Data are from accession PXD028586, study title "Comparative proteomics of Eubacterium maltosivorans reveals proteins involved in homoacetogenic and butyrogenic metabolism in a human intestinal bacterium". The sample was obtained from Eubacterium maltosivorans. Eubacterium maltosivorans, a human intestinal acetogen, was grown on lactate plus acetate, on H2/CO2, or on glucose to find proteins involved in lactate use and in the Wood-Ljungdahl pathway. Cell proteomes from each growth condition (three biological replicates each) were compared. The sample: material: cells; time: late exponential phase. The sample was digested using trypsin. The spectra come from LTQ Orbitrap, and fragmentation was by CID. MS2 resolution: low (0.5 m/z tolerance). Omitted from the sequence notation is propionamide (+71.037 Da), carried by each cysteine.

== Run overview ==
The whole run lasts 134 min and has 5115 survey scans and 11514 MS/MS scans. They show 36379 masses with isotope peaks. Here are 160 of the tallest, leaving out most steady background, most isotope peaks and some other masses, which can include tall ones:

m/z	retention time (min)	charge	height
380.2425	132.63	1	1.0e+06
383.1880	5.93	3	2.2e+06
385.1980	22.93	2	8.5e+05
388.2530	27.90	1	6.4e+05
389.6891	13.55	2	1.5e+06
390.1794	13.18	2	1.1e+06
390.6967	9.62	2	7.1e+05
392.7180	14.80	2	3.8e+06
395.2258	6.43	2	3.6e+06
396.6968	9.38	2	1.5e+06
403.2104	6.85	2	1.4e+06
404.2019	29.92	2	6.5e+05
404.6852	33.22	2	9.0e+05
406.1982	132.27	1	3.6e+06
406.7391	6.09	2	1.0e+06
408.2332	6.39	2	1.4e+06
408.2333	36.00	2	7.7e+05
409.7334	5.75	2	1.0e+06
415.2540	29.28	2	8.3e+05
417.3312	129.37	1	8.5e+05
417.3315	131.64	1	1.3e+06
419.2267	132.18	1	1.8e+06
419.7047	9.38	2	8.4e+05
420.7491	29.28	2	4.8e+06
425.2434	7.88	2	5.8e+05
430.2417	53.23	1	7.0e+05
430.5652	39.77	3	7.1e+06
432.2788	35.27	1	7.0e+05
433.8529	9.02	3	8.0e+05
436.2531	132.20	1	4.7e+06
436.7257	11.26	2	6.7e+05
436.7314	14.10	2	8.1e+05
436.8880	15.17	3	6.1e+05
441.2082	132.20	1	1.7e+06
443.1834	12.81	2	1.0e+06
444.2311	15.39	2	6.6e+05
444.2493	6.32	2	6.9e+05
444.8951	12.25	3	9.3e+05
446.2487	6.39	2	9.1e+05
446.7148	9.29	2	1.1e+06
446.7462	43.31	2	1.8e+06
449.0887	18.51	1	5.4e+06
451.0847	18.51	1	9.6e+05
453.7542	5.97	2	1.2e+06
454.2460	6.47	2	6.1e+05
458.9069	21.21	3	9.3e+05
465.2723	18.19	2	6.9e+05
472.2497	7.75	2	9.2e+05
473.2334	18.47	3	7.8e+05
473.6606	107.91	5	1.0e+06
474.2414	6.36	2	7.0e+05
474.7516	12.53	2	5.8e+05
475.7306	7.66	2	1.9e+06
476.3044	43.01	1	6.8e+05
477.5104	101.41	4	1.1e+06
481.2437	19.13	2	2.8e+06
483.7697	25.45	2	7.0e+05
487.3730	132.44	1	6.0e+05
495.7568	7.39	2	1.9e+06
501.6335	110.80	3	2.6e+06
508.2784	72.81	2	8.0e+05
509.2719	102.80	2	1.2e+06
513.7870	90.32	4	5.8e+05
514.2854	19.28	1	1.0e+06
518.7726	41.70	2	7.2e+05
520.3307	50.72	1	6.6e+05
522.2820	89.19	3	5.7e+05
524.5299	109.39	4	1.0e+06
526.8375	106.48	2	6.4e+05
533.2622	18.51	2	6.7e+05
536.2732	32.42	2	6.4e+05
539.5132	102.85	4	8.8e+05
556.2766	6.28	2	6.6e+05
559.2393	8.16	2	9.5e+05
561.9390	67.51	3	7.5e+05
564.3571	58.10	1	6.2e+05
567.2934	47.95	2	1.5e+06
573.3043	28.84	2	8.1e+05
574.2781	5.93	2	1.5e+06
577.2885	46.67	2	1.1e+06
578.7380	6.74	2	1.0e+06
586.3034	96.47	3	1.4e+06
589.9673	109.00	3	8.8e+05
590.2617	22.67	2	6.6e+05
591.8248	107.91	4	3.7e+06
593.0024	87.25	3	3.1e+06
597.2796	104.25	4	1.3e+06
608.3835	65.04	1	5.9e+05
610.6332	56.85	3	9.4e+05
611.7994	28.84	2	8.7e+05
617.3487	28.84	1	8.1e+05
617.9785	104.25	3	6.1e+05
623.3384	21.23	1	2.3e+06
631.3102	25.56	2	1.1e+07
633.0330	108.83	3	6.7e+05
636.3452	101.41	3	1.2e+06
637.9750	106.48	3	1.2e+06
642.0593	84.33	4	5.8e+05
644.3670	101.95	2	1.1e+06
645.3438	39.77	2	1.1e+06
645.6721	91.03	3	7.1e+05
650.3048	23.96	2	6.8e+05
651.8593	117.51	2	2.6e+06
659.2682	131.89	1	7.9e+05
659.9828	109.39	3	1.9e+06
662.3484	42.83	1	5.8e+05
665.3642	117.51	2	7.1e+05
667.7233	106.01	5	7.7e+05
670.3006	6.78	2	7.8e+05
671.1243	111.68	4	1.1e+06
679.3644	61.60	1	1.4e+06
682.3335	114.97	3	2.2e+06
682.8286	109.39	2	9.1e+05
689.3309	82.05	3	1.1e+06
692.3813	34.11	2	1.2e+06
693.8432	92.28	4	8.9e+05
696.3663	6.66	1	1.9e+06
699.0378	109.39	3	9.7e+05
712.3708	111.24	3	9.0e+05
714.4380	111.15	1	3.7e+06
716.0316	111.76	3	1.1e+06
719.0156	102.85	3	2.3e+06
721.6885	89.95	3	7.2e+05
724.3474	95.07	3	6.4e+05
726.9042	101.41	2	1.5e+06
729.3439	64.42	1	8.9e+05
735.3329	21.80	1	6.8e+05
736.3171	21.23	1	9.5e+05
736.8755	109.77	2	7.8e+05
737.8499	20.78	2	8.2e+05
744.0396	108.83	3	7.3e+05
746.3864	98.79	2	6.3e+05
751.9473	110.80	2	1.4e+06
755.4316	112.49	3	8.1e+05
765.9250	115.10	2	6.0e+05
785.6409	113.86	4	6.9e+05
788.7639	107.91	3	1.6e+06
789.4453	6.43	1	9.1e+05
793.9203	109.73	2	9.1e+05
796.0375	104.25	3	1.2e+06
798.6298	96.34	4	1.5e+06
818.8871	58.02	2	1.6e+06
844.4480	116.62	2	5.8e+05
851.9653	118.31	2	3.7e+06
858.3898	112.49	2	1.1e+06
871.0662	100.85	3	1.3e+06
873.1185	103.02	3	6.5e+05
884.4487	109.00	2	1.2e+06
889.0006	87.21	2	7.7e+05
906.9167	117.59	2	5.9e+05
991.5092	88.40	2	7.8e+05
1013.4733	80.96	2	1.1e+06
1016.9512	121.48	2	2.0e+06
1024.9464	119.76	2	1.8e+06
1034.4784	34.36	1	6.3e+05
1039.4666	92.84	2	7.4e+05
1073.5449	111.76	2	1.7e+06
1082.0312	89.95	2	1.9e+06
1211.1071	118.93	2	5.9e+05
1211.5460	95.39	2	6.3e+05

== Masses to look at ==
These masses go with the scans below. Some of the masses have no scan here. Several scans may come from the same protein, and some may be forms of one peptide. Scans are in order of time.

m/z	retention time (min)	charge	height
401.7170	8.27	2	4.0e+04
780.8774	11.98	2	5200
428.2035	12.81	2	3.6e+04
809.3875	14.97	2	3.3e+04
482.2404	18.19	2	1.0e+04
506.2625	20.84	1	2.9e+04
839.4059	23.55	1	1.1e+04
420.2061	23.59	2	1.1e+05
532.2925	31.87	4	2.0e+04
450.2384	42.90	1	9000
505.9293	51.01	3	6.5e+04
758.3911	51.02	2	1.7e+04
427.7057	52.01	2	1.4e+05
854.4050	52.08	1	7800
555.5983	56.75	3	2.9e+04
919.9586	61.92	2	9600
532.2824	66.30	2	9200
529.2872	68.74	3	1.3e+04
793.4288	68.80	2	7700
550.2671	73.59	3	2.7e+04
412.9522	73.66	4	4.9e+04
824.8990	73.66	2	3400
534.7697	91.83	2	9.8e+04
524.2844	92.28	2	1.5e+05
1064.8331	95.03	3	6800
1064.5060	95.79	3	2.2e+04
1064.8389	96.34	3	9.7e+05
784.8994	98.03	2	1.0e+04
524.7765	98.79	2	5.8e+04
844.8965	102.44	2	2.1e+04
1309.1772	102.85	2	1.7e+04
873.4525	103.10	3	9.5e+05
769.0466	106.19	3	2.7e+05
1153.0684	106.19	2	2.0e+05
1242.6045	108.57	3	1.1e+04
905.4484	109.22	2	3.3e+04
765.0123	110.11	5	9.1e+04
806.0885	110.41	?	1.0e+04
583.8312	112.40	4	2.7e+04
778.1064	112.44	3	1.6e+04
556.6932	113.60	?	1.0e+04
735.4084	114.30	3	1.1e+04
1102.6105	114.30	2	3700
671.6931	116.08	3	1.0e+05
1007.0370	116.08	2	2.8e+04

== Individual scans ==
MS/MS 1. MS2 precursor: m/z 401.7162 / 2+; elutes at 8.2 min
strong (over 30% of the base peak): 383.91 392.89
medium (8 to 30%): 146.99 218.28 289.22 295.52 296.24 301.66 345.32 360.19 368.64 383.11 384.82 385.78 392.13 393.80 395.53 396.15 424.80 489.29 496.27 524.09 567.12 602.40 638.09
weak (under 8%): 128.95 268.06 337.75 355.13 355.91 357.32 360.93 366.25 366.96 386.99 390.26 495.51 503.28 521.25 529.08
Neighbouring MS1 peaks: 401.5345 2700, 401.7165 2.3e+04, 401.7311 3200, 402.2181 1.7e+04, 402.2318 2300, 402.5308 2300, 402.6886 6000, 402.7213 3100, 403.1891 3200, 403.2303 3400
Ranking: {"EAIEAAAK": "almost certain, 99%"}
Protein: Transketolase (CPZ25_010840, A0A4P9CAR2)
Fragment matches: y1 = 146.99, y2 = 218.28, y3 = 289.22, b3-H2O = 296.24, y6++ = 301.66, y4 = 360.19, precursor-H2O++ = 392.89, y5 = 489.29, b5-H2O = 496.27, y6 = 602.40

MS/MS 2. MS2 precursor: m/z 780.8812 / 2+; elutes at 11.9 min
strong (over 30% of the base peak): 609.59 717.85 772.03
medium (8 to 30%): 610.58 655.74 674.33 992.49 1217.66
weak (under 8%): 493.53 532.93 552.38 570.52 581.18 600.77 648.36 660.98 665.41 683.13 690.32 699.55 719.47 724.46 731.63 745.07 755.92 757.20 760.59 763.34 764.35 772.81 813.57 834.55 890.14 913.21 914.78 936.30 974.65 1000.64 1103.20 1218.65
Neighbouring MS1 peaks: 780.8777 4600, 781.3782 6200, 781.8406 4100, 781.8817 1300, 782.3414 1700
Ranking: {"LTEPGAGTDASGQQTK": "highly likely, 90%"}
Protein: Acyl-CoA dehydrogenase (CPZ25_015210, A0A4P9CAK9)
Fragment matches: y13++ = 609.59, y6 = 648.36, y7 = 719.47, y15++ = 724.46, precursor-H2O++ = 772.03, y8 = 834.55, y10 = 992.49, b11 = 1000.64, y13 = 1217.66, y13 isotope = 1218.65

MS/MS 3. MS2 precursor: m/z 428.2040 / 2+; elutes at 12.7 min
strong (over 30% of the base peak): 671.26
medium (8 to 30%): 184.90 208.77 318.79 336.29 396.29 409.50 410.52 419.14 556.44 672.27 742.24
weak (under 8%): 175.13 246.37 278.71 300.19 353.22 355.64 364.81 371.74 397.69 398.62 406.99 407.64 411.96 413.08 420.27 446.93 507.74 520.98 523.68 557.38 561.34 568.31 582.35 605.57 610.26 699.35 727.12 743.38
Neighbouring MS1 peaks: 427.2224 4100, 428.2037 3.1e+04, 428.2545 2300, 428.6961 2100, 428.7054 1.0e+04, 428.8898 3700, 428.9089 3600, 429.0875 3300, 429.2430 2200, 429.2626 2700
Ranking: {"LADM[+15.9949]YAR": "almost certain, 99%"}
Protein: Acyl-CoA dehydrogenase (CPZ25_015210, A0A4P9CAK9)
Fragment matches: y1 = 175.13, b2 = 184.90, b3 = 300.19, y5++ = 336.29, y3 = 409.50, precursor-H2O++ = 419.14, y4 = 556.44, y4 isotope = 557.38, b5 = 610.26, y5 = 671.26, y5 isotope = 672.27, y6 = 742.24, y6 isotope = 743.38

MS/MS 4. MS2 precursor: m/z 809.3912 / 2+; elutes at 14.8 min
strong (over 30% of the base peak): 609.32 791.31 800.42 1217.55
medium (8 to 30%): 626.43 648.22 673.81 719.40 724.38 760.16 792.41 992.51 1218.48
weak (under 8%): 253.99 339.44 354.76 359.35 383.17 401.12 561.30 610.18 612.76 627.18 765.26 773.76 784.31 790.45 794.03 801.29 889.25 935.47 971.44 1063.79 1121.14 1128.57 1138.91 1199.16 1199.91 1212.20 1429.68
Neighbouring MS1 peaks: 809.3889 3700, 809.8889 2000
Compared with scan 2, this peptide measures about 57.02 Da heavier. Shared peaks include scan 2's y6, y7, y10, y13, y13++ and y15++.
Ranking: {"GLTEPGAGTDASGQQTK": "almost certain, 99%"}
Protein: Acyl-CoA dehydrogenase (CPZ25_015210, A0A4P9CAK9)
Fragment matches: y3-NH3 = 359.35, b4-H2O = 383.17, b4 = 401.12, y5 = 561.30, y13++ = 609.32, b7 = 626.43, y6 = 648.22, y14++ = 673.81, y7 = 719.40, y15++ = 724.38, b9 = 784.31, precursor-H2O++ = 800.42, y9 = 935.47, y10 = 992.51, y13 = 1217.55, y13 isotope = 1218.48, y15-H2O = 1429.68

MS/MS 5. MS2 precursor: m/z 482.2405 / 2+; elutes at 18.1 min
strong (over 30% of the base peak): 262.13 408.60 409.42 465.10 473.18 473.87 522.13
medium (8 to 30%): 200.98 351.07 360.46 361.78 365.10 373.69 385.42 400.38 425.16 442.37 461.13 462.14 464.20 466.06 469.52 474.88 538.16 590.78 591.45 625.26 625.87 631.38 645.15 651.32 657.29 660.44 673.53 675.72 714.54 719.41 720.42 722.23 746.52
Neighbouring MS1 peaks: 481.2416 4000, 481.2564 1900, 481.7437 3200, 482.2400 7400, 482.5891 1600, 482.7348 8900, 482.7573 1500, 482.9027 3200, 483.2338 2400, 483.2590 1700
Ranking: {"FPQETVDK": "more likely than not, 75%"}
Protein: Acyl-CoA dehydrogenase (CPZ25_015210, A0A4P9CAK9), if the peptide is right
Fragment matches: y2 = 262.13, y6++ = 360.46, y7++ = 408.60, y4 = 462.14, precursor-H2O++ = 473.18, y5 = 591.45, y6 = 719.41

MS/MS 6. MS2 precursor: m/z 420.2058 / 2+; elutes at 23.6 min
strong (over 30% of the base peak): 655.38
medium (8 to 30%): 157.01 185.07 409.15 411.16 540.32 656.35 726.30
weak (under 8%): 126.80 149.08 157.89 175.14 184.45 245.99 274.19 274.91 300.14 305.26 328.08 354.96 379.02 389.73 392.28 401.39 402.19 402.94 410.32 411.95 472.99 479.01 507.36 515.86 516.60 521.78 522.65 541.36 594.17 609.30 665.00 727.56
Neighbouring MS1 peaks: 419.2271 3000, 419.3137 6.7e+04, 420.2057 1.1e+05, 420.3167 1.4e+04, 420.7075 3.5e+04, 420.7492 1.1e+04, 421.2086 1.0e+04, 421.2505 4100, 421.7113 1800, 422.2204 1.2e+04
Against scan 3, this peptide measures about 16.00 Da lighter. Shared peaks include that scan's b2, b3, y1 and y3. Shifted by that mass: scan 3's b5 to 594.17, y4 to 540.32, y5 to 655.38, y6 to 726.30.
Ranking: {"LADMYAR": "almost certain, 99%"}
Protein: Acyl-CoA dehydrogenase (CPZ25_015210, A0A4P9CAK9)
Fragment matches: a2 or y1-H2O = 157.01, y1 = 175.14, b2 = 185.07, y2 = 245.99, b3 = 300.14, y3-NH3 = 392.28, y3 = 409.15, y3 isotope = 410.32, precursor-H2O++ = 411.16, y4 = 540.32, y4 isotope = 541.36, b5 = 594.17, y5 = 655.38, y5 isotope = 656.35, y6 = 726.30

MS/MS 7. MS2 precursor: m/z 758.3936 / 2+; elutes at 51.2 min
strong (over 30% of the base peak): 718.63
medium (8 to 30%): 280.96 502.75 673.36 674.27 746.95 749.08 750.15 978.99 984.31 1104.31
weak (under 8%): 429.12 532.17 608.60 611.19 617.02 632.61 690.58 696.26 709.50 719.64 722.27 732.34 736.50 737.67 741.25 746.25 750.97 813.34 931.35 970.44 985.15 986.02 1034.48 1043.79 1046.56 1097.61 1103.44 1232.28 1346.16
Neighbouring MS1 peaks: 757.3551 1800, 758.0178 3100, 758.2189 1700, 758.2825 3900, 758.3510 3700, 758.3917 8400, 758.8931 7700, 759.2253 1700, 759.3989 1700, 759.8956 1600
Ranking: {"AVLEGDHYVLNGTK": "almost certain, 99%"}
Protein: Acyl-CoA dehydrogenase (CPZ25_015210, A0A4P9CAK9)
Fragment matches: y5 = 532.17, y12++ = 673.36, b7 = 722.27, precursor-H2O++ = 749.08, precursor-NH3++ = 750.15, y8 = 931.35, b9 = 984.31, b9 isotope = 985.15, y9 = 1046.56, y10 = 1103.44

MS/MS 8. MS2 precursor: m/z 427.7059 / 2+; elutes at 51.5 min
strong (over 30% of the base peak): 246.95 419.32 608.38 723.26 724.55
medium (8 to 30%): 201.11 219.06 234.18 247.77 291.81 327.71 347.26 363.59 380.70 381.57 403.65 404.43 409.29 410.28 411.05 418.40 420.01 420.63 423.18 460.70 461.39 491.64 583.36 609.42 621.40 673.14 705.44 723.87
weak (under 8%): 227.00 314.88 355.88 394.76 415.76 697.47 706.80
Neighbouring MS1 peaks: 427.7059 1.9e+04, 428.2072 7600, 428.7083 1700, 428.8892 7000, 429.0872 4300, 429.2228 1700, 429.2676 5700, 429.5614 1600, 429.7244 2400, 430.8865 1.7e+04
Ranking: {"MDFNLSK": "almost certain, 99%"}
Protein: Acyl-CoA dehydrogenase (CPZ25_015210, A0A4P9CAK9)
Fragment matches: a2 = 219.06, y2 = 234.18, b2 = 246.95, y3 = 347.26, y4 = 461.39, y5 = 608.38, y5 isotope = 609.42, b5 = 621.40, y6 = 723.26

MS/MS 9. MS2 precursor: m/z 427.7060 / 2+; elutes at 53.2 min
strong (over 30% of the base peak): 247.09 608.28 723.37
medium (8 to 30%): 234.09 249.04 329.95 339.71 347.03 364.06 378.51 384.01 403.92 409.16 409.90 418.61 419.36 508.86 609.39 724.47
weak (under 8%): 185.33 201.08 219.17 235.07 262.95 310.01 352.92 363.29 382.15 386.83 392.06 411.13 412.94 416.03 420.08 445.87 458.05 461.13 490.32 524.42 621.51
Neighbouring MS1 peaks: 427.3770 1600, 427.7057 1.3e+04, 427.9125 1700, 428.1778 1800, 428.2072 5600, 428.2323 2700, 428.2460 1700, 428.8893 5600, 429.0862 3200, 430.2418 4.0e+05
The same precursor as scan 8, but 2 min later. The peaks in common include that scan's b2, y2, y3, y4, y5 and y6.
Ranking: {"MDFNLSK": "almost certain, 99%"}
Protein: Acyl-CoA dehydrogenase (CPZ25_015210, A0A4P9CAK9)
Fragment matches: a2 = 219.17, y2 = 234.09, b2 = 247.09, y3 = 347.03, precursor-H2O++ = 418.61, y4 = 461.13, y5 = 608.28, y5 isotope = 609.39, y6 = 723.37, y6 isotope = 724.47

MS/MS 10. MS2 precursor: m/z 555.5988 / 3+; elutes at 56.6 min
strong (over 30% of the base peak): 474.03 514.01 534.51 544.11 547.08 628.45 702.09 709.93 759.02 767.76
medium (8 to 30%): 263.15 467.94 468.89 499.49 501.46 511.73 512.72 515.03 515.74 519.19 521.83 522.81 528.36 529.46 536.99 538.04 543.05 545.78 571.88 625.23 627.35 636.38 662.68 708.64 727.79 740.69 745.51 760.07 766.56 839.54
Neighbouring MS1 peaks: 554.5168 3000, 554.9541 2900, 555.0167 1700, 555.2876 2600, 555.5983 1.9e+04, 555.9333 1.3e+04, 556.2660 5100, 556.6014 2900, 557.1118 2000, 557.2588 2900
Ranking: {"M[+15.9949]DFNLSKEHQMLR": "about even, 50%", "MDFNLSKEHQM[+15.9949]LR": "about even, 45%"}
Protein: Acyl-CoA dehydrogenase (CPZ25_015210, A0A4P9CAK9)
Fragment matches (first sequence): b2 = 263.15, y4 = 547.08, y10++ = 628.45, y11++ = 702.09

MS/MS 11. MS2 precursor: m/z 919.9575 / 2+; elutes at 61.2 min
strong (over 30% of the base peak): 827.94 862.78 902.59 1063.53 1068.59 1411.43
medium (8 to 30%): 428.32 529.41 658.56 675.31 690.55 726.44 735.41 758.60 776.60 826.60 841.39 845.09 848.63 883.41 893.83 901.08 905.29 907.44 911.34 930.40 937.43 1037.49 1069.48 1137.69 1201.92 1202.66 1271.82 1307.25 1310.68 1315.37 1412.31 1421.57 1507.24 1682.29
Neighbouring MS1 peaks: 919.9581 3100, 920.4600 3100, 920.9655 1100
Ranking: {"DAKITEIYEGTSEVQR": "almost certain, 99%"}
Protein: Acyl-CoA dehydrogenase (CPZ25_015210, A0A4P9CAK9)
Fragment matches: b4 = 428.32, b5 = 529.41, b6 = 658.56, y7-H2O = 758.60, y7 = 776.60, y15++ = 862.78, y8 = 905.29, precursor-H2O++ = 911.34, b9 = 1063.53, y9 = 1068.59, y9 isotope = 1069.48, y11 = 1310.68, y12 = 1411.43, y12 isotope = 1412.31

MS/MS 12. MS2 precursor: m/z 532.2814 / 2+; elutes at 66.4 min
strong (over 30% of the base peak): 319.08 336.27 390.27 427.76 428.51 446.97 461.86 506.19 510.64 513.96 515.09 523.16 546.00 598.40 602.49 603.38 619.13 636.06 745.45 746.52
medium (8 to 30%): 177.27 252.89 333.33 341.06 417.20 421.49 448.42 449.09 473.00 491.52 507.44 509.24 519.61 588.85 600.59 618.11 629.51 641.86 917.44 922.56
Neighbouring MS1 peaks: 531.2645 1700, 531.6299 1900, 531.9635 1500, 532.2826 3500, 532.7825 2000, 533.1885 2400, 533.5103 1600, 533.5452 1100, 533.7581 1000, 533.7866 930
Ranking: {"NGFM[+15.9949]GIPIAK": "almost certain, 99%"}
Protein: Acyl-CoA dehydrogenase (CPZ25_015210, A0A4P9CAK9)
Fragment matches: b3 = 319.08, y8++ = 446.97, b4-NH3 = 449.09, b5-NH3 = 506.19, y6 = 598.40, y7 = 745.45, y7 isotope = 746.52, b9 = 917.44

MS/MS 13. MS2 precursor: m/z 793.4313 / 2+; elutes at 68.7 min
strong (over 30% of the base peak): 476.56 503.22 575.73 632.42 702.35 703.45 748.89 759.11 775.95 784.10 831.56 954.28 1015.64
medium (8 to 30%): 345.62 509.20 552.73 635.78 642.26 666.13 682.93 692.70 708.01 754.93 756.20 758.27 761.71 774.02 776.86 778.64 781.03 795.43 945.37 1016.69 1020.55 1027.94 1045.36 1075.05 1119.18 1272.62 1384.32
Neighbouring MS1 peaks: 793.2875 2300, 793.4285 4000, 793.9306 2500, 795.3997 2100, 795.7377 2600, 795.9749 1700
Ranking: {"ALEAADALKAEGISAR": "almost certain, 99%"}
Protein: Transketolase (CPZ25_010840, A0A4P9CAR2)
Fragment matches: y5 = 503.22, y6 = 632.42, b7 = 642.26, y7 = 703.45, y15++ = 758.27, precursor-H2O++ = 784.10, y8 = 831.56, b10 = 954.28, y10 = 1015.64, y10 isotope = 1016.69, y13 = 1272.62

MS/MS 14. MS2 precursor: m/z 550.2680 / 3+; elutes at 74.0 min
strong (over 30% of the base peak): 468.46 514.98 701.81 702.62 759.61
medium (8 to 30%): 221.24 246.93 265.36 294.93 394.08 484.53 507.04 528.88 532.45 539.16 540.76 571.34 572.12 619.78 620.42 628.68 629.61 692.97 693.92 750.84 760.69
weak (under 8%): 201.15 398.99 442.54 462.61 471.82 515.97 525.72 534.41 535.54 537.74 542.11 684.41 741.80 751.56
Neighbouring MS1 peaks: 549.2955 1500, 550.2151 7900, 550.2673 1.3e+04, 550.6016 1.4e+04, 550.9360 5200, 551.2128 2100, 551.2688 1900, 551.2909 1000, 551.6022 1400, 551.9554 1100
Ranking: {"MDFNLSKEHQMLR": "almost certain, 99%"}
Protein: Acyl-CoA dehydrogenase (CPZ25_015210, A0A4P9CAK9)
Fragment matches: b2 = 246.93, b3 = 394.08, y11+++ = 468.46, y8++ = 514.98, y9++ = 571.34, y10++ = 628.68, y5 = 684.41, y11-H2O++ = 692.97, y11++ = 701.81, y12++ = 759.61

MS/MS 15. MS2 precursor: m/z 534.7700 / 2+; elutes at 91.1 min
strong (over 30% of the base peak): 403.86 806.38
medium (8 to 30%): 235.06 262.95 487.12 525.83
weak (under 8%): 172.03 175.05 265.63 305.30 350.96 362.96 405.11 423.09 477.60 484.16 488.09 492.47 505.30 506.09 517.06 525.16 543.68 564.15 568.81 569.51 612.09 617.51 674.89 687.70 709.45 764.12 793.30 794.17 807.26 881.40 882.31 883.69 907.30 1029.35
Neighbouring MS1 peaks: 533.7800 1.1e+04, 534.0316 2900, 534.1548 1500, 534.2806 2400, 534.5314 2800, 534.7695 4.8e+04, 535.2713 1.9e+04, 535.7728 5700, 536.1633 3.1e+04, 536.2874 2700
Ranking: {"DFPGFSIGTK": "almost certain, 99%"}
Protein: Acyl-CoA dehydrogenase (CPZ25_015210, A0A4P9CAK9)
Fragment matches: a2 = 235.06, b2 = 262.95, y8++ = 403.86, y9++ = 477.60, y5-H2O = 487.12, y5-H2O isotope = 488.09, y5 = 505.30, precursor-H2O++ = 525.83, y7 = 709.45, y8 = 806.38, y8 isotope = 807.26

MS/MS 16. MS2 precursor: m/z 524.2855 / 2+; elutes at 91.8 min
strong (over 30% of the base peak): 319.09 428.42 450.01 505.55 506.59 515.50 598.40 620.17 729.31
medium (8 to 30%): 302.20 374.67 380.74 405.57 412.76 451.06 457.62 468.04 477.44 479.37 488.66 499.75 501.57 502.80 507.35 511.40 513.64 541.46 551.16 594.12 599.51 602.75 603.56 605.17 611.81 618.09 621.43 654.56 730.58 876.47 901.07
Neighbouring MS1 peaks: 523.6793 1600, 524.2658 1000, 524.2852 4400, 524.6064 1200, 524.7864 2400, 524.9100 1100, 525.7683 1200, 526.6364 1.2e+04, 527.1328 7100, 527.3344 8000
Against scan 12, this peptide measures about 15.99 Da lighter. Shared peaks include scan 12's b3 and y6. Moved by the same mass: that scan's y7 to 729.31.
Ranking: {"NGFMGIPIAK": "almost certain, 99%"}
Protein: Acyl-CoA dehydrogenase (CPZ25_015210, A0A4P9CAK9)
Fragment matches: b3 = 319.09, y4 = 428.42, b4 = 450.01, b4 isotope = 451.06, precursor-H2O++ = 515.50, y5 = 541.46, y6 = 598.40, y6 isotope = 599.51, b6 = 620.17, y7 = 729.31, y8 = 876.47

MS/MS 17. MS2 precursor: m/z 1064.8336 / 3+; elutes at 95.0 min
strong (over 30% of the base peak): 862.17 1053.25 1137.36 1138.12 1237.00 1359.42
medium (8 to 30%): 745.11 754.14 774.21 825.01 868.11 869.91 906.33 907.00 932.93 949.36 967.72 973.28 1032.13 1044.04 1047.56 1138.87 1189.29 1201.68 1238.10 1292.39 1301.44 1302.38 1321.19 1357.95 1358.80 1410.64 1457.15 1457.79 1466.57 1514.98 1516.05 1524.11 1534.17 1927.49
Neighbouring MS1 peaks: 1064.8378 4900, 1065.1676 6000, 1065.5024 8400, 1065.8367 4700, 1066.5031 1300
Ranking: {"EFAENEAKPIAQEIDEEERFPQ[+0.9840]ETVDK": "about even, 50%", "EFAENEAKPIAQ[+0.9840]EIDEEERFPQETVDK": "less likely, 15%"}
Protein: Acyl-CoA dehydrogenase (CPZ25_015210, A0A4P9CAK9), if the peptide is right
Fragment matches (first sequence): b7-NH3 = 774.21, y22-H2O+++ or b22-H2O+++ = 862.17, y23+++ = 906.33, y15++ = 932.93, y24+++ = 949.36, y19++ = 1137.36, y20++ = 1201.68, b21++ or y21++ = 1237.00, y22++ or b22++ = 1301.44, b25-H2O++ = 1457.15, b13 = 1457.79, b25++ = 1466.57, b26-H2O++ = 1514.98

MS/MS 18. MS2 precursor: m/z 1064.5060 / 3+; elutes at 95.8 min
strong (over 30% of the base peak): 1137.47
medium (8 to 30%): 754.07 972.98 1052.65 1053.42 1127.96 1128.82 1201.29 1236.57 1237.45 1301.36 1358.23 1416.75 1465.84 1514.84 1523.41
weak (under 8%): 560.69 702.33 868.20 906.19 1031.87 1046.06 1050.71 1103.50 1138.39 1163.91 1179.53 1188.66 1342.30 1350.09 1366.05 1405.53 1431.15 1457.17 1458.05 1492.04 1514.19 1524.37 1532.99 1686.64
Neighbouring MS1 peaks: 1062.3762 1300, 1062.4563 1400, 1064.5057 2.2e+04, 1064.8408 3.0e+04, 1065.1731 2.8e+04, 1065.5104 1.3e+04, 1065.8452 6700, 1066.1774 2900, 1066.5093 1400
Ranking: {"EFAENEAKPIAQEIDEEERFPQETVDK": "almost certain, 99%"}
Protein: Acyl-CoA dehydrogenase (CPZ25_015210, A0A4P9CAK9)
Fragment matches: y12++ = 754.07, y17++ = 1031.87, y19-H2O++ = 1127.96, y19++ = 1137.47, b20-H2O++ = 1179.53, b20++ = 1188.66, y20++ = 1201.29, y21++ = 1236.57, b21++ = 1237.45, y22++ or b22++ = 1301.36, y23++ = 1358.23, b25++ = 1465.84, b26-H2O++ = 1514.19, b26++ = 1523.41

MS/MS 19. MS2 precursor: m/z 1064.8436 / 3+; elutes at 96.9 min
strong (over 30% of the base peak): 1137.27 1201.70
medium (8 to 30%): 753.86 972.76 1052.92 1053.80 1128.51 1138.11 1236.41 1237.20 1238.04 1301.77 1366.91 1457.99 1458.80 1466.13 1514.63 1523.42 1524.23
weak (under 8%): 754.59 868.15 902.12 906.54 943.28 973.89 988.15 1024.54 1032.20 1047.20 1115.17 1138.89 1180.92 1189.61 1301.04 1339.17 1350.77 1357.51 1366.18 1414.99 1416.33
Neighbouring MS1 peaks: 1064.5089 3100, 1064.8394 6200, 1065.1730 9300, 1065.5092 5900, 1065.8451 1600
Ranking: {"EFAENEAKPIAQEIDEEERFPQETVDK isolated at M+1": "about even, 40%", "EFAENEAKPIAQEIDEEERFPQ[+0.9840]ETVDK": "less likely, 20%", "EFAENEAKPIAQ[+0.9840]EIDEEERFPQETVDK": "less likely, 15%", "EFAEN[+0.9840]EAKPIAQEIDEEERFPQETVDK": "less likely, 5%"}
Protein: Acyl-CoA dehydrogenase (CPZ25_015210, A0A4P9CAK9)
Fragment matches (first sequence): y12++ = 753.86, b17++ or y25+++ = 972.76, y17++ = 1032.20, b19++ = 1115.17, y19-NH3++ or y19-H2O++ = 1128.51, y19++ = 1137.27, b24++ = 1416.33, y25++ or b13 = 1457.99, b25++ = 1466.13, b26-H2O++ or b26-NH3++ = 1514.63, b26++ = 1523.42

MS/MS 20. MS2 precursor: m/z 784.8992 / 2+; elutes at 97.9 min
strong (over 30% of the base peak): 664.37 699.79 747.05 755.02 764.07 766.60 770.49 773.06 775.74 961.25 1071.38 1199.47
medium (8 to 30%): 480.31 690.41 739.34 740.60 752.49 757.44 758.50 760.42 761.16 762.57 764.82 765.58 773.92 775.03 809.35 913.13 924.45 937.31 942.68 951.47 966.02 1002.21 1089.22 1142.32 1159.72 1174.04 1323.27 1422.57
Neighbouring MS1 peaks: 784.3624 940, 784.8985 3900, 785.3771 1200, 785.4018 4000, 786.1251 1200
Ranking: {"GLAQGAFDETVAYVK": "almost certain, 99%"}
Protein: Acyl-CoA dehydrogenase (CPZ25_015210, A0A4P9CAK9)
Fragment matches: y4 = 480.31, y12++ = 664.37, y13++ = 699.79, b8 = 760.42, precursor-H2O++ = 775.74, y7 = 809.35, y8 = 924.45, y9 = 1071.38, b11 = 1089.22, y10 or b12-H2O = 1142.32, y11 = 1199.47, b13 = 1323.27, b14 = 1422.57

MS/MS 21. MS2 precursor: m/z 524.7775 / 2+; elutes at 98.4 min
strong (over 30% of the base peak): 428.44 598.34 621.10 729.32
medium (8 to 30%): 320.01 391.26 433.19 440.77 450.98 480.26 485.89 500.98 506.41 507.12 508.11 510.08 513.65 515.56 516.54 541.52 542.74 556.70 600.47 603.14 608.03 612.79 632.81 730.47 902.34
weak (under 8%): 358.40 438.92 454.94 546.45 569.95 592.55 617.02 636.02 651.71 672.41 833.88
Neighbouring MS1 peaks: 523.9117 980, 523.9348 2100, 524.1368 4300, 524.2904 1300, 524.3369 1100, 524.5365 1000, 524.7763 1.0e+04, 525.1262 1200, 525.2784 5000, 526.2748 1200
Against scan 16, this peptide measures about 0.98 Da heavier. Shared peaks include scan 16's y4, y6 and y7.
Ranking: {"N[+0.9840]GFMGIPIAK": "almost certain, 98%"}
Protein: Acyl-CoA dehydrogenase (CPZ25_015210, A0A4P9CAK9)
Fragment matches: b3 = 320.01, y4 = 428.44, y8++ = 438.92, b4 = 450.98, precursor-H2O++ = 515.56, y6 = 598.34, b6-H2O = 603.14, b6 = 621.10, y7 = 729.32, y7 isotope = 730.47, b9 = 902.34

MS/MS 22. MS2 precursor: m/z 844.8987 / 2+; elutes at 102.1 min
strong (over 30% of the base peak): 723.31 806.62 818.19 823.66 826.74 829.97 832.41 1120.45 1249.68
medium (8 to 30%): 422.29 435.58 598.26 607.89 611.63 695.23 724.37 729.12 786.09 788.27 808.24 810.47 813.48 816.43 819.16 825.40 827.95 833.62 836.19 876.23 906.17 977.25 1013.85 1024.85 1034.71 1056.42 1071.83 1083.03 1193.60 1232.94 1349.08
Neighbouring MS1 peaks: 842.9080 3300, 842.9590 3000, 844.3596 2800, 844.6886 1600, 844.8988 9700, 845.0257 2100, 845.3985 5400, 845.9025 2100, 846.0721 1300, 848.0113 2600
Ranking: {"ENPVEGSYTNYLFR": "almost certain, 99%"}
Protein: Histidine biosynthesis bifunctional protein HisIE (hisI, A0A4P9C985)
Fragment matches: b4-H2O = 422.29, y3 = 435.58, y4 or a6 = 598.26, b7-H2O or y5-NH3 = 695.23, y12++ = 723.31, y6 = 813.48, precursor-H2O++ = 836.19, y9 = 1120.45, y10 = 1249.68

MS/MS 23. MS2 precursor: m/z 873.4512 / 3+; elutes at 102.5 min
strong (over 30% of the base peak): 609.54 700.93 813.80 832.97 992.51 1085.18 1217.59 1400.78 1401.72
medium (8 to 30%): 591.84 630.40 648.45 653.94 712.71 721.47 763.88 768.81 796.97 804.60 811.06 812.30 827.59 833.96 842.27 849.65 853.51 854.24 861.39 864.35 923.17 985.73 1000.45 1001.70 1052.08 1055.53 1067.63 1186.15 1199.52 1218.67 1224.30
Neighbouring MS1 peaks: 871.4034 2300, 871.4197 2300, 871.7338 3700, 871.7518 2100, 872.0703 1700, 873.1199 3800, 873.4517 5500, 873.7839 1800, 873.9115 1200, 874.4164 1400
Ranking: {"LAKGELLGAFGLTEPGAGTDASGQQTK isolated at M+1": "highly likely, 90%"}
Protein: Acyl-CoA dehydrogenase (CPZ25_015210, A0A4P9CAK9)
Fragment matches: y13++ = 609.54, y6-H2O = 630.40, y6 = 648.45, b14++ = 700.93, b17-H2O++ = 804.60, b17++ = 813.80, b18-H2O++ = 832.97, b18++ = 842.27, b9 = 853.51, b21++ = 985.73, y10 = 992.51, b10 = 1000.45, y13 = 1217.59, y13 isotope = 1218.67, b14 = 1400.78, b14 isotope = 1401.72

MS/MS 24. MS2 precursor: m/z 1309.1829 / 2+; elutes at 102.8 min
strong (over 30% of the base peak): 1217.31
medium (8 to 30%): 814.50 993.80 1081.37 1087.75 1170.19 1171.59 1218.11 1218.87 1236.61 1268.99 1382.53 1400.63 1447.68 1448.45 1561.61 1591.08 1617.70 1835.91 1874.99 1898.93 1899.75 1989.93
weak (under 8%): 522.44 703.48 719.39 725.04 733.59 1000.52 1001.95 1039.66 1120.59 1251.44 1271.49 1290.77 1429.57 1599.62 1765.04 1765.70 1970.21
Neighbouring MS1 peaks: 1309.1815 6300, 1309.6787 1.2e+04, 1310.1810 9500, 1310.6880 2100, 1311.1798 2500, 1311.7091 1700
Ranking: {"LAKGELLGAFGLTEPGAGTDASGQQTK": "highly likely, 90%"}
Protein: Acyl-CoA dehydrogenase (CPZ25_015210, A0A4P9CAK9)
Fragment matches: y7 = 719.39, b10 = 1000.52, b11-H2O = 1039.66, y12 = 1120.59, y13 or y25++ = 1217.31, b13 = 1271.49, b14-H2O = 1382.53, b14 = 1400.63, y15-H2O = 1429.57, y15 = 1447.68, y17-H2O = 1599.62, y17 = 1617.70, y18 = 1765.04, b19-H2O = 1765.70, y19 = 1835.91, b20 = 1898.93, b21 = 1970.21

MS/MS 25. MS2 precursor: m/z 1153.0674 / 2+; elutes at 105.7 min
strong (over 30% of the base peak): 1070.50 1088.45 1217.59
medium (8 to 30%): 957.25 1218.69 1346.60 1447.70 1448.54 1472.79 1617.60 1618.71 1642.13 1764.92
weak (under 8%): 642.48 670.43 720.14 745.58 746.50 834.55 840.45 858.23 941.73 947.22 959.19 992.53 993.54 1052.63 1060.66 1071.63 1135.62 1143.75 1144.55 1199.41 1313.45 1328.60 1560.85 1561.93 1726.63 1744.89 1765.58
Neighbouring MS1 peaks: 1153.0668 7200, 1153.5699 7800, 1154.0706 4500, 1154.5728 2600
Compared with scan 24, the neutral mass is about 312.23 Da lighter. Shared peaks include scan 24's y15, y17 and y18. Moved by the same mass: that scan's b14 to 1088.45 (b11 here).
Ranking: {"GELLGAFGLTEPGAGTDASGQQTK": "highly likely, 90%"}
Protein: Acyl-CoA dehydrogenase (CPZ25_015210, A0A4P9CAK9)
Fragment matches: b7-H2O = 670.43, b8 = 745.58, y8 = 834.55, b9-H2O = 840.45, y20++ = 947.22, y10 = 992.53, a11 = 1060.66, b11-H2O = 1070.50, b11-H2O isotope = 1071.63, b11 = 1088.45, y13 = 1217.59, y13 isotope = 1218.69, y14-H2O = 1328.60, y14 = 1346.60, y15 = 1447.70, y15 isotope = 1448.54, y16 = 1560.85, y16 isotope = 1561.93, y17 = 1617.60, y17 isotope = 1618.71, b19 = 1744.89, y18 = 1764.92

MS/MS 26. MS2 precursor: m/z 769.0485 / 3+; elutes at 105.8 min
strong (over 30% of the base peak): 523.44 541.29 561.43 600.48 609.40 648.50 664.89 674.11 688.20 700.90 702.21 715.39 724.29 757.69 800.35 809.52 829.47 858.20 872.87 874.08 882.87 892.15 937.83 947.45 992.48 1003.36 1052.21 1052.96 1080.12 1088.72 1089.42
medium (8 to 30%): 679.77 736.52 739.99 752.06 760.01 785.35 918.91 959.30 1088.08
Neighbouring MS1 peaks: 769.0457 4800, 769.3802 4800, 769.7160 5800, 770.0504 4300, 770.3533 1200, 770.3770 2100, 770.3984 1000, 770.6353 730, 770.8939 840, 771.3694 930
The same neutral mass as scan 25, in a different charge state and at about the same time. Shared peaks include that scan's b11, y10 and y20++.
Ranking: {"GELLGAFGLTEPGAGTDASGQQTK": "highly likely, 90%"}
Protein: Acyl-CoA dehydrogenase (CPZ25_015210, A0A4P9CAK9)
Fragment matches: b6 = 541.29, y5 = 561.43, y13++ = 609.40, y6 = 648.50, y14++ = 674.11, y15++ = 724.29, b16++ = 736.52, b17-H2O++ or b17-NH3++ = 785.35, y17++ = 809.52, b18++ = 829.47, b19++ = 872.87, y18++ = 882.87, y19++ = 918.91, y20++ = 947.45, y10 = 992.48, b23++ = 1080.12, b11 = 1088.72

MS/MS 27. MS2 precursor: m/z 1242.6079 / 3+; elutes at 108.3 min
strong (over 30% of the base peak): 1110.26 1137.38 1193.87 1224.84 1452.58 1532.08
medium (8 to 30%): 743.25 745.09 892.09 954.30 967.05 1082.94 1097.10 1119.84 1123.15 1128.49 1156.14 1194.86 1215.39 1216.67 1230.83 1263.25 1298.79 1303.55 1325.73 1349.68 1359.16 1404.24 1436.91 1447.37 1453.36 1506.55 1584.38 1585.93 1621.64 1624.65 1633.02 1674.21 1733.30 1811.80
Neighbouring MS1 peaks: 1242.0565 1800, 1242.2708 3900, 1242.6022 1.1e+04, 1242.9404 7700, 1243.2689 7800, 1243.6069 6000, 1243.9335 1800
Ranking: {"TLYREFAENEAKPIAQEIDEEERFPQETVDK isolated at M+1": "about even, 50%", "TLYREFAEN[+0.9840]EAKPIAQEIDEEERFPQETVDK": "less likely, 5%"}
Protein: Acyl-CoA dehydrogenase (CPZ25_015210, A0A4P9CAK9), if the peptide is right
Fragment matches (first sequence): b19++ = 1110.26, y19++ = 1137.38, b30+++ = 1193.87, b22++ = 1303.55, b12 = 1452.58, y12 = 1506.55, y26++ = 1532.08, y13 = 1621.64

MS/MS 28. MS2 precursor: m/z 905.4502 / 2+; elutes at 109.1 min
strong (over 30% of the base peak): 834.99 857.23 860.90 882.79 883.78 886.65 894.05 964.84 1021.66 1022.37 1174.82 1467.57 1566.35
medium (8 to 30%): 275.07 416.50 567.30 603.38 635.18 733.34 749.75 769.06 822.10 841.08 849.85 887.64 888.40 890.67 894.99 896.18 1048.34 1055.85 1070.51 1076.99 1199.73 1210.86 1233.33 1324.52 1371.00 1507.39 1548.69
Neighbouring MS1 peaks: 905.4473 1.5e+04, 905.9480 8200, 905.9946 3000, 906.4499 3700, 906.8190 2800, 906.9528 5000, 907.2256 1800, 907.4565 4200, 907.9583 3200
Ranking: {"GSSTTELIFEDCIVPK": "about even, 60%"}
Protein: Acyl-CoA dehydrogenase (CPZ25_015210, A0A4P9CAK9), if the peptide is right
Fragment matches: precursor-H2O++ = 896.18, y8 = 1021.66, b13 = 1467.57, b14-H2O = 1548.69

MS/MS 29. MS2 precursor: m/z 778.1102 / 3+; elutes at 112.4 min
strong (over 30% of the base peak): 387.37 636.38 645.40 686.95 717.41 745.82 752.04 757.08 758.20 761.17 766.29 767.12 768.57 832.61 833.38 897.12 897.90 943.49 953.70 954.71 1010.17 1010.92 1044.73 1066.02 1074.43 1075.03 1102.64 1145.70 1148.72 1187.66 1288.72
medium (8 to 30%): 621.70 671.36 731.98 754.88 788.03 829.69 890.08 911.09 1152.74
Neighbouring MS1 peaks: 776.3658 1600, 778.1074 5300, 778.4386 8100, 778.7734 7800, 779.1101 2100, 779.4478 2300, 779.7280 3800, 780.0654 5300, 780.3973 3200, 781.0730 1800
Ranking: {"ALELLEKYNLTTNAIVEAAKK": "almost certain, 99%"}
Protein: Transketolase (CPZ25_010840, A0A4P9CAR2)
Fragment matches: y12-NH3++ = 621.70, y6 = 645.40, y13++ = 686.95, y20+++ = 754.88, y14++ = 768.57, b14++ = 788.03, y8 = 829.69, y15++ = 832.61, y16++ = 897.12, y9 = 943.49, y17++ = 953.70, y18++ = 1010.17, y10 = 1044.73, y19++ = 1075.03, y11 = 1145.70, b10 = 1187.66, b11 = 1288.72

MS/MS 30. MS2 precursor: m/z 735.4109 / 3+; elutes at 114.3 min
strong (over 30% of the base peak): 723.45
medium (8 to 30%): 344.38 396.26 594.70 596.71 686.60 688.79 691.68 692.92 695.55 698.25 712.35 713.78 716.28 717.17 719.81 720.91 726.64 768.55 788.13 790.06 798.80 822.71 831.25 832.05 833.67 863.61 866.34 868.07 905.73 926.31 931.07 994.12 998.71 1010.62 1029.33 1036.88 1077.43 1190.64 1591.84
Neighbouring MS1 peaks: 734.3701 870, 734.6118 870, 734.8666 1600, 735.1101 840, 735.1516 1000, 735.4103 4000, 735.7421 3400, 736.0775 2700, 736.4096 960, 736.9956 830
Against scan 29, this peptide measures about 128.10 Da lighter. Recurring here: that scan's b14++. Moved by the same mass, divided by the ion's charge: that scan's y15++ to 768.55 (y14++ here), y19++ to 1010.62 (y18++ here).
Ranking: {"ALELLEKYNLTTNAIVEAAK": "highly likely, 90%"}
Protein: Transketolase (CPZ25_010840, A0A4P9CAR2)
Fragment matches: b10++ = 594.70, b12-H2O++ = 686.60, b12++ or y13-H2O++ = 695.55, y14++ = 768.55, b14++ = 788.13, b18++ = 994.12, y18++ = 1010.62

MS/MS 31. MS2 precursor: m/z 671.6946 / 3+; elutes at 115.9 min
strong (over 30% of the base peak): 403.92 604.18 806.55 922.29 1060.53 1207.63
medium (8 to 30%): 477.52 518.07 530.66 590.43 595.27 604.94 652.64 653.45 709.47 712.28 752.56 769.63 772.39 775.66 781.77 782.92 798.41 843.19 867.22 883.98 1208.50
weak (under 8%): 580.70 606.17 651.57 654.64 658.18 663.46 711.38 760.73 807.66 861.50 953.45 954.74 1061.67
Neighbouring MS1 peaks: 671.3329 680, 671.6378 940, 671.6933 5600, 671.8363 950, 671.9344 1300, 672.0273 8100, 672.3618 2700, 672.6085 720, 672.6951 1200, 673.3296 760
Relative to scan 15, this peptide measures about 944.54 Da heavier. The peaks in common include scan 15's y7, y8, y8++ and y9++. Moved by the same mass: scan 15's b2 to 1207.63 (b11 here).
Ranking: {"GISAFIVEKDFPGFSIGTK": "almost certain, 99%"}
Protein: Acyl-CoA dehydrogenase (CPZ25_015210, A0A4P9CAK9)
Fragment matches: y8++ = 403.92, y9++ = 477.52, b11++ = 604.18, y12++ = 663.46, y7 = 709.47, y14++ = 769.63, b15++ = 798.41, y8 = 806.55, y8 isotope = 807.66, y15++ = 843.19, y17++ = 922.29, y9 = 953.45, b10 = 1060.53, b10 isotope = 1061.67, b11 = 1207.63, b11 isotope = 1208.50

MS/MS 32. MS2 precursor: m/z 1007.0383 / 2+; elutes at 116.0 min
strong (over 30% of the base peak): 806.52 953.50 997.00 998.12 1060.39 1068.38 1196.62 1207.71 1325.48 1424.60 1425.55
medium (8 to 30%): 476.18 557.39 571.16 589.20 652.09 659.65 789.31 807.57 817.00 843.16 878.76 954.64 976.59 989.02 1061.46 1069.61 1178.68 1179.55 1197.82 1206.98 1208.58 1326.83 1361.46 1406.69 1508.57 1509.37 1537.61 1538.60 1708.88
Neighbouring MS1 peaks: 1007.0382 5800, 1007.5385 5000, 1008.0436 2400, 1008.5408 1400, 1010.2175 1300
The same neutral mass as scan 31, in a different charge state and at about the same time. The peaks in common include that scan's b10, b11, y8, y9 and y15++.
Ranking: {"GISAFIVEKDFPGFSIGTK": "almost certain, 99%"}
Protein: Acyl-CoA dehydrogenase (CPZ25_015210, A0A4P9CAK9)
Fragment matches: b5 = 476.18, b6-H2O = 571.16, b6 = 589.20, y6 = 652.09, a8 or y8-NH3 = 789.31, y8 = 806.52, y8 isotope = 807.57, y15++ = 843.16, y16++ = 878.76, y9 = 953.50, y9 isotope = 954.64, precursor-H2O++ = 998.12, b10 = 1060.39, b10 isotope = 1061.46, y10 = 1068.38, y11 = 1196.62, y11 isotope = 1197.82, b11 = 1207.71, b11 isotope = 1208.58, y12 = 1325.48, b13 = 1361.46, y13-H2O = 1406.69, y13 = 1424.60, y13 isotope = 1425.55, b14 = 1508.57, b14 isotope = 1509.37, y14 = 1537.61, y14 isotope = 1538.60, b16 = 1708.88

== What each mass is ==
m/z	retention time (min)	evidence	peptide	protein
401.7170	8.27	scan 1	EAIEAAAK	Transketolase (A0A4P9CAR2)
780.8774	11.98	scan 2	LTEPGAGTDASGQQTK	Acyl-CoA dehydrogenase (A0A4P9CAK9)
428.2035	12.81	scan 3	LADM[+15.9949]YAR	Acyl-CoA dehydrogenase (A0A4P9CAK9)
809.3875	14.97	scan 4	GLTEPGAGTDASGQQTK	Acyl-CoA dehydrogenase (A0A4P9CAK9)
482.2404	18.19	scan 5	FPQETVDK (uncertain)	Acyl-CoA dehydrogenase (A0A4P9CAK9), if the peptide is right
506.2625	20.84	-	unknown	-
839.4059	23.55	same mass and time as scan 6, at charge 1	LADMYAR	Acyl-CoA dehydrogenase (A0A4P9CAK9)
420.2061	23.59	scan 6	LADMYAR	Acyl-CoA dehydrogenase (A0A4P9CAK9)
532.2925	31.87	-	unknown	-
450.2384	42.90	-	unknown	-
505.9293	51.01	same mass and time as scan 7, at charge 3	AVLEGDHYVLNGTK	Acyl-CoA dehydrogenase (A0A4P9CAK9)
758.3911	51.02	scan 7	AVLEGDHYVLNGTK	Acyl-CoA dehydrogenase (A0A4P9CAK9)
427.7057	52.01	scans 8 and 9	MDFNLSK	Acyl-CoA dehydrogenase (A0A4P9CAK9)
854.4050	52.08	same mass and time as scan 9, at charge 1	MDFNLSK	Acyl-CoA dehydrogenase (A0A4P9CAK9)
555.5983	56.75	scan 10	M[+15.9949]DFNLSKEHQMLR (site uncertain)	Acyl-CoA dehydrogenase (A0A4P9CAK9)
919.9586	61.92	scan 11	DAKITEIYEGTSEVQR	Acyl-CoA dehydrogenase (A0A4P9CAK9)
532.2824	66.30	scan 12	NGFM[+15.9949]GIPIAK	Acyl-CoA dehydrogenase (A0A4P9CAK9)
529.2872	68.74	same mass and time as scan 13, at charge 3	ALEAADALKAEGISAR	Transketolase (A0A4P9CAR2)
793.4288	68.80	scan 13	ALEAADALKAEGISAR	Transketolase (A0A4P9CAR2)
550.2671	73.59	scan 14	MDFNLSKEHQMLR	Acyl-CoA dehydrogenase (A0A4P9CAK9)
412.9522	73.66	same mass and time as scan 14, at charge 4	MDFNLSKEHQMLR	Acyl-CoA dehydrogenase (A0A4P9CAK9)
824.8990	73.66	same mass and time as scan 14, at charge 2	MDFNLSKEHQMLR	Acyl-CoA dehydrogenase (A0A4P9CAK9)
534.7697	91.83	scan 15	DFPGFSIGTK	Acyl-CoA dehydrogenase (A0A4P9CAK9)
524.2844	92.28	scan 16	NGFMGIPIAK	Acyl-CoA dehydrogenase (A0A4P9CAK9)
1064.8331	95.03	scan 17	EFAENEAKPIAQEIDEEERFPQ[+0.9840]ETVDK (uncertain)	Acyl-CoA dehydrogenase (A0A4P9CAK9), if the peptide is right
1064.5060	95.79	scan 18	EFAENEAKPIAQEIDEEERFPQETVDK	Acyl-CoA dehydrogenase (A0A4P9CAK9)
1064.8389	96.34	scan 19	EFAENEAKPIAQEIDEEERFPQETVDK isolated at M+1 (modification uncertain)	Acyl-CoA dehydrogenase (A0A4P9CAK9)
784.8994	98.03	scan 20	GLAQGAFDETVAYVK	Acyl-CoA dehydrogenase (A0A4P9CAK9)
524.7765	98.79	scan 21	N[+0.9840]GFMGIPIAK	Acyl-CoA dehydrogenase (A0A4P9CAK9)
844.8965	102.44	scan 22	ENPVEGSYTNYLFR	hisI
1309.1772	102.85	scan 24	LAKGELLGAFGLTEPGAGTDASGQQTK	Acyl-CoA dehydrogenase (A0A4P9CAK9)
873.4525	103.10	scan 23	LAKGELLGAFGLTEPGAGTDASGQQTK isolated at M+1	Acyl-CoA dehydrogenase (A0A4P9CAK9)
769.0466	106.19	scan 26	GELLGAFGLTEPGAGTDASGQQTK	Acyl-CoA dehydrogenase (A0A4P9CAK9)
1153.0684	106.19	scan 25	GELLGAFGLTEPGAGTDASGQQTK	Acyl-CoA dehydrogenase (A0A4P9CAK9)
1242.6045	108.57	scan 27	TLYREFAENEAKPIAQEIDEEERFPQETVDK isolated at M+1 (uncertain)	Acyl-CoA dehydrogenase (A0A4P9CAK9), if the peptide is right
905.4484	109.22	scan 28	GSSTTELIFEDCIVPK (uncertain)	Acyl-CoA dehydrogenase (A0A4P9CAK9), if the peptide is right
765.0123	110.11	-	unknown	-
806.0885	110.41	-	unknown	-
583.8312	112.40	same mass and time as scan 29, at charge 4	ALELLEKYNLTTNAIVEAAKK	Transketolase (A0A4P9CAR2)
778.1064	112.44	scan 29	ALELLEKYNLTTNAIVEAAKK	Transketolase (A0A4P9CAR2)
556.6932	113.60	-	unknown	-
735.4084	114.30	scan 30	ALELLEKYNLTTNAIVEAAK	Transketolase (A0A4P9CAR2)
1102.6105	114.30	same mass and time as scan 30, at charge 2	ALELLEKYNLTTNAIVEAAK	Transketolase (A0A4P9CAR2)
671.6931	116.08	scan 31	GISAFIVEKDFPGFSIGTK	Acyl-CoA dehydrogenase (A0A4P9CAK9)
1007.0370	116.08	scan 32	GISAFIVEKDFPGFSIGTK	Acyl-CoA dehydrogenase (A0A4P9CAK9)

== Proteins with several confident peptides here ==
- Scans 1, 13, 29 and 30: 4 peptides of Transketolase (CPZ25_010840, A0A4P9CAR2). These scans cover residues 203-218, 231-238 and 286-306 of its 313 residues.
- Scans 2, 3, 4, 6, 7, 8, 9, 10, 11, 12, 14, 15, 16, 18, 19, 20, 21, 23, 24, 25, 26, 31 and 32: 14 peptides of Acyl-CoA dehydrogenase (CPZ25_015210, A0A4P9CAK9). These scans cover residues 1-13, 18-44, 48-57, 114-154, 180-198, 252-266, 285-291 and 355-370 of its 379 residues. Scans 5, 17, 27 and 28 may belong here too.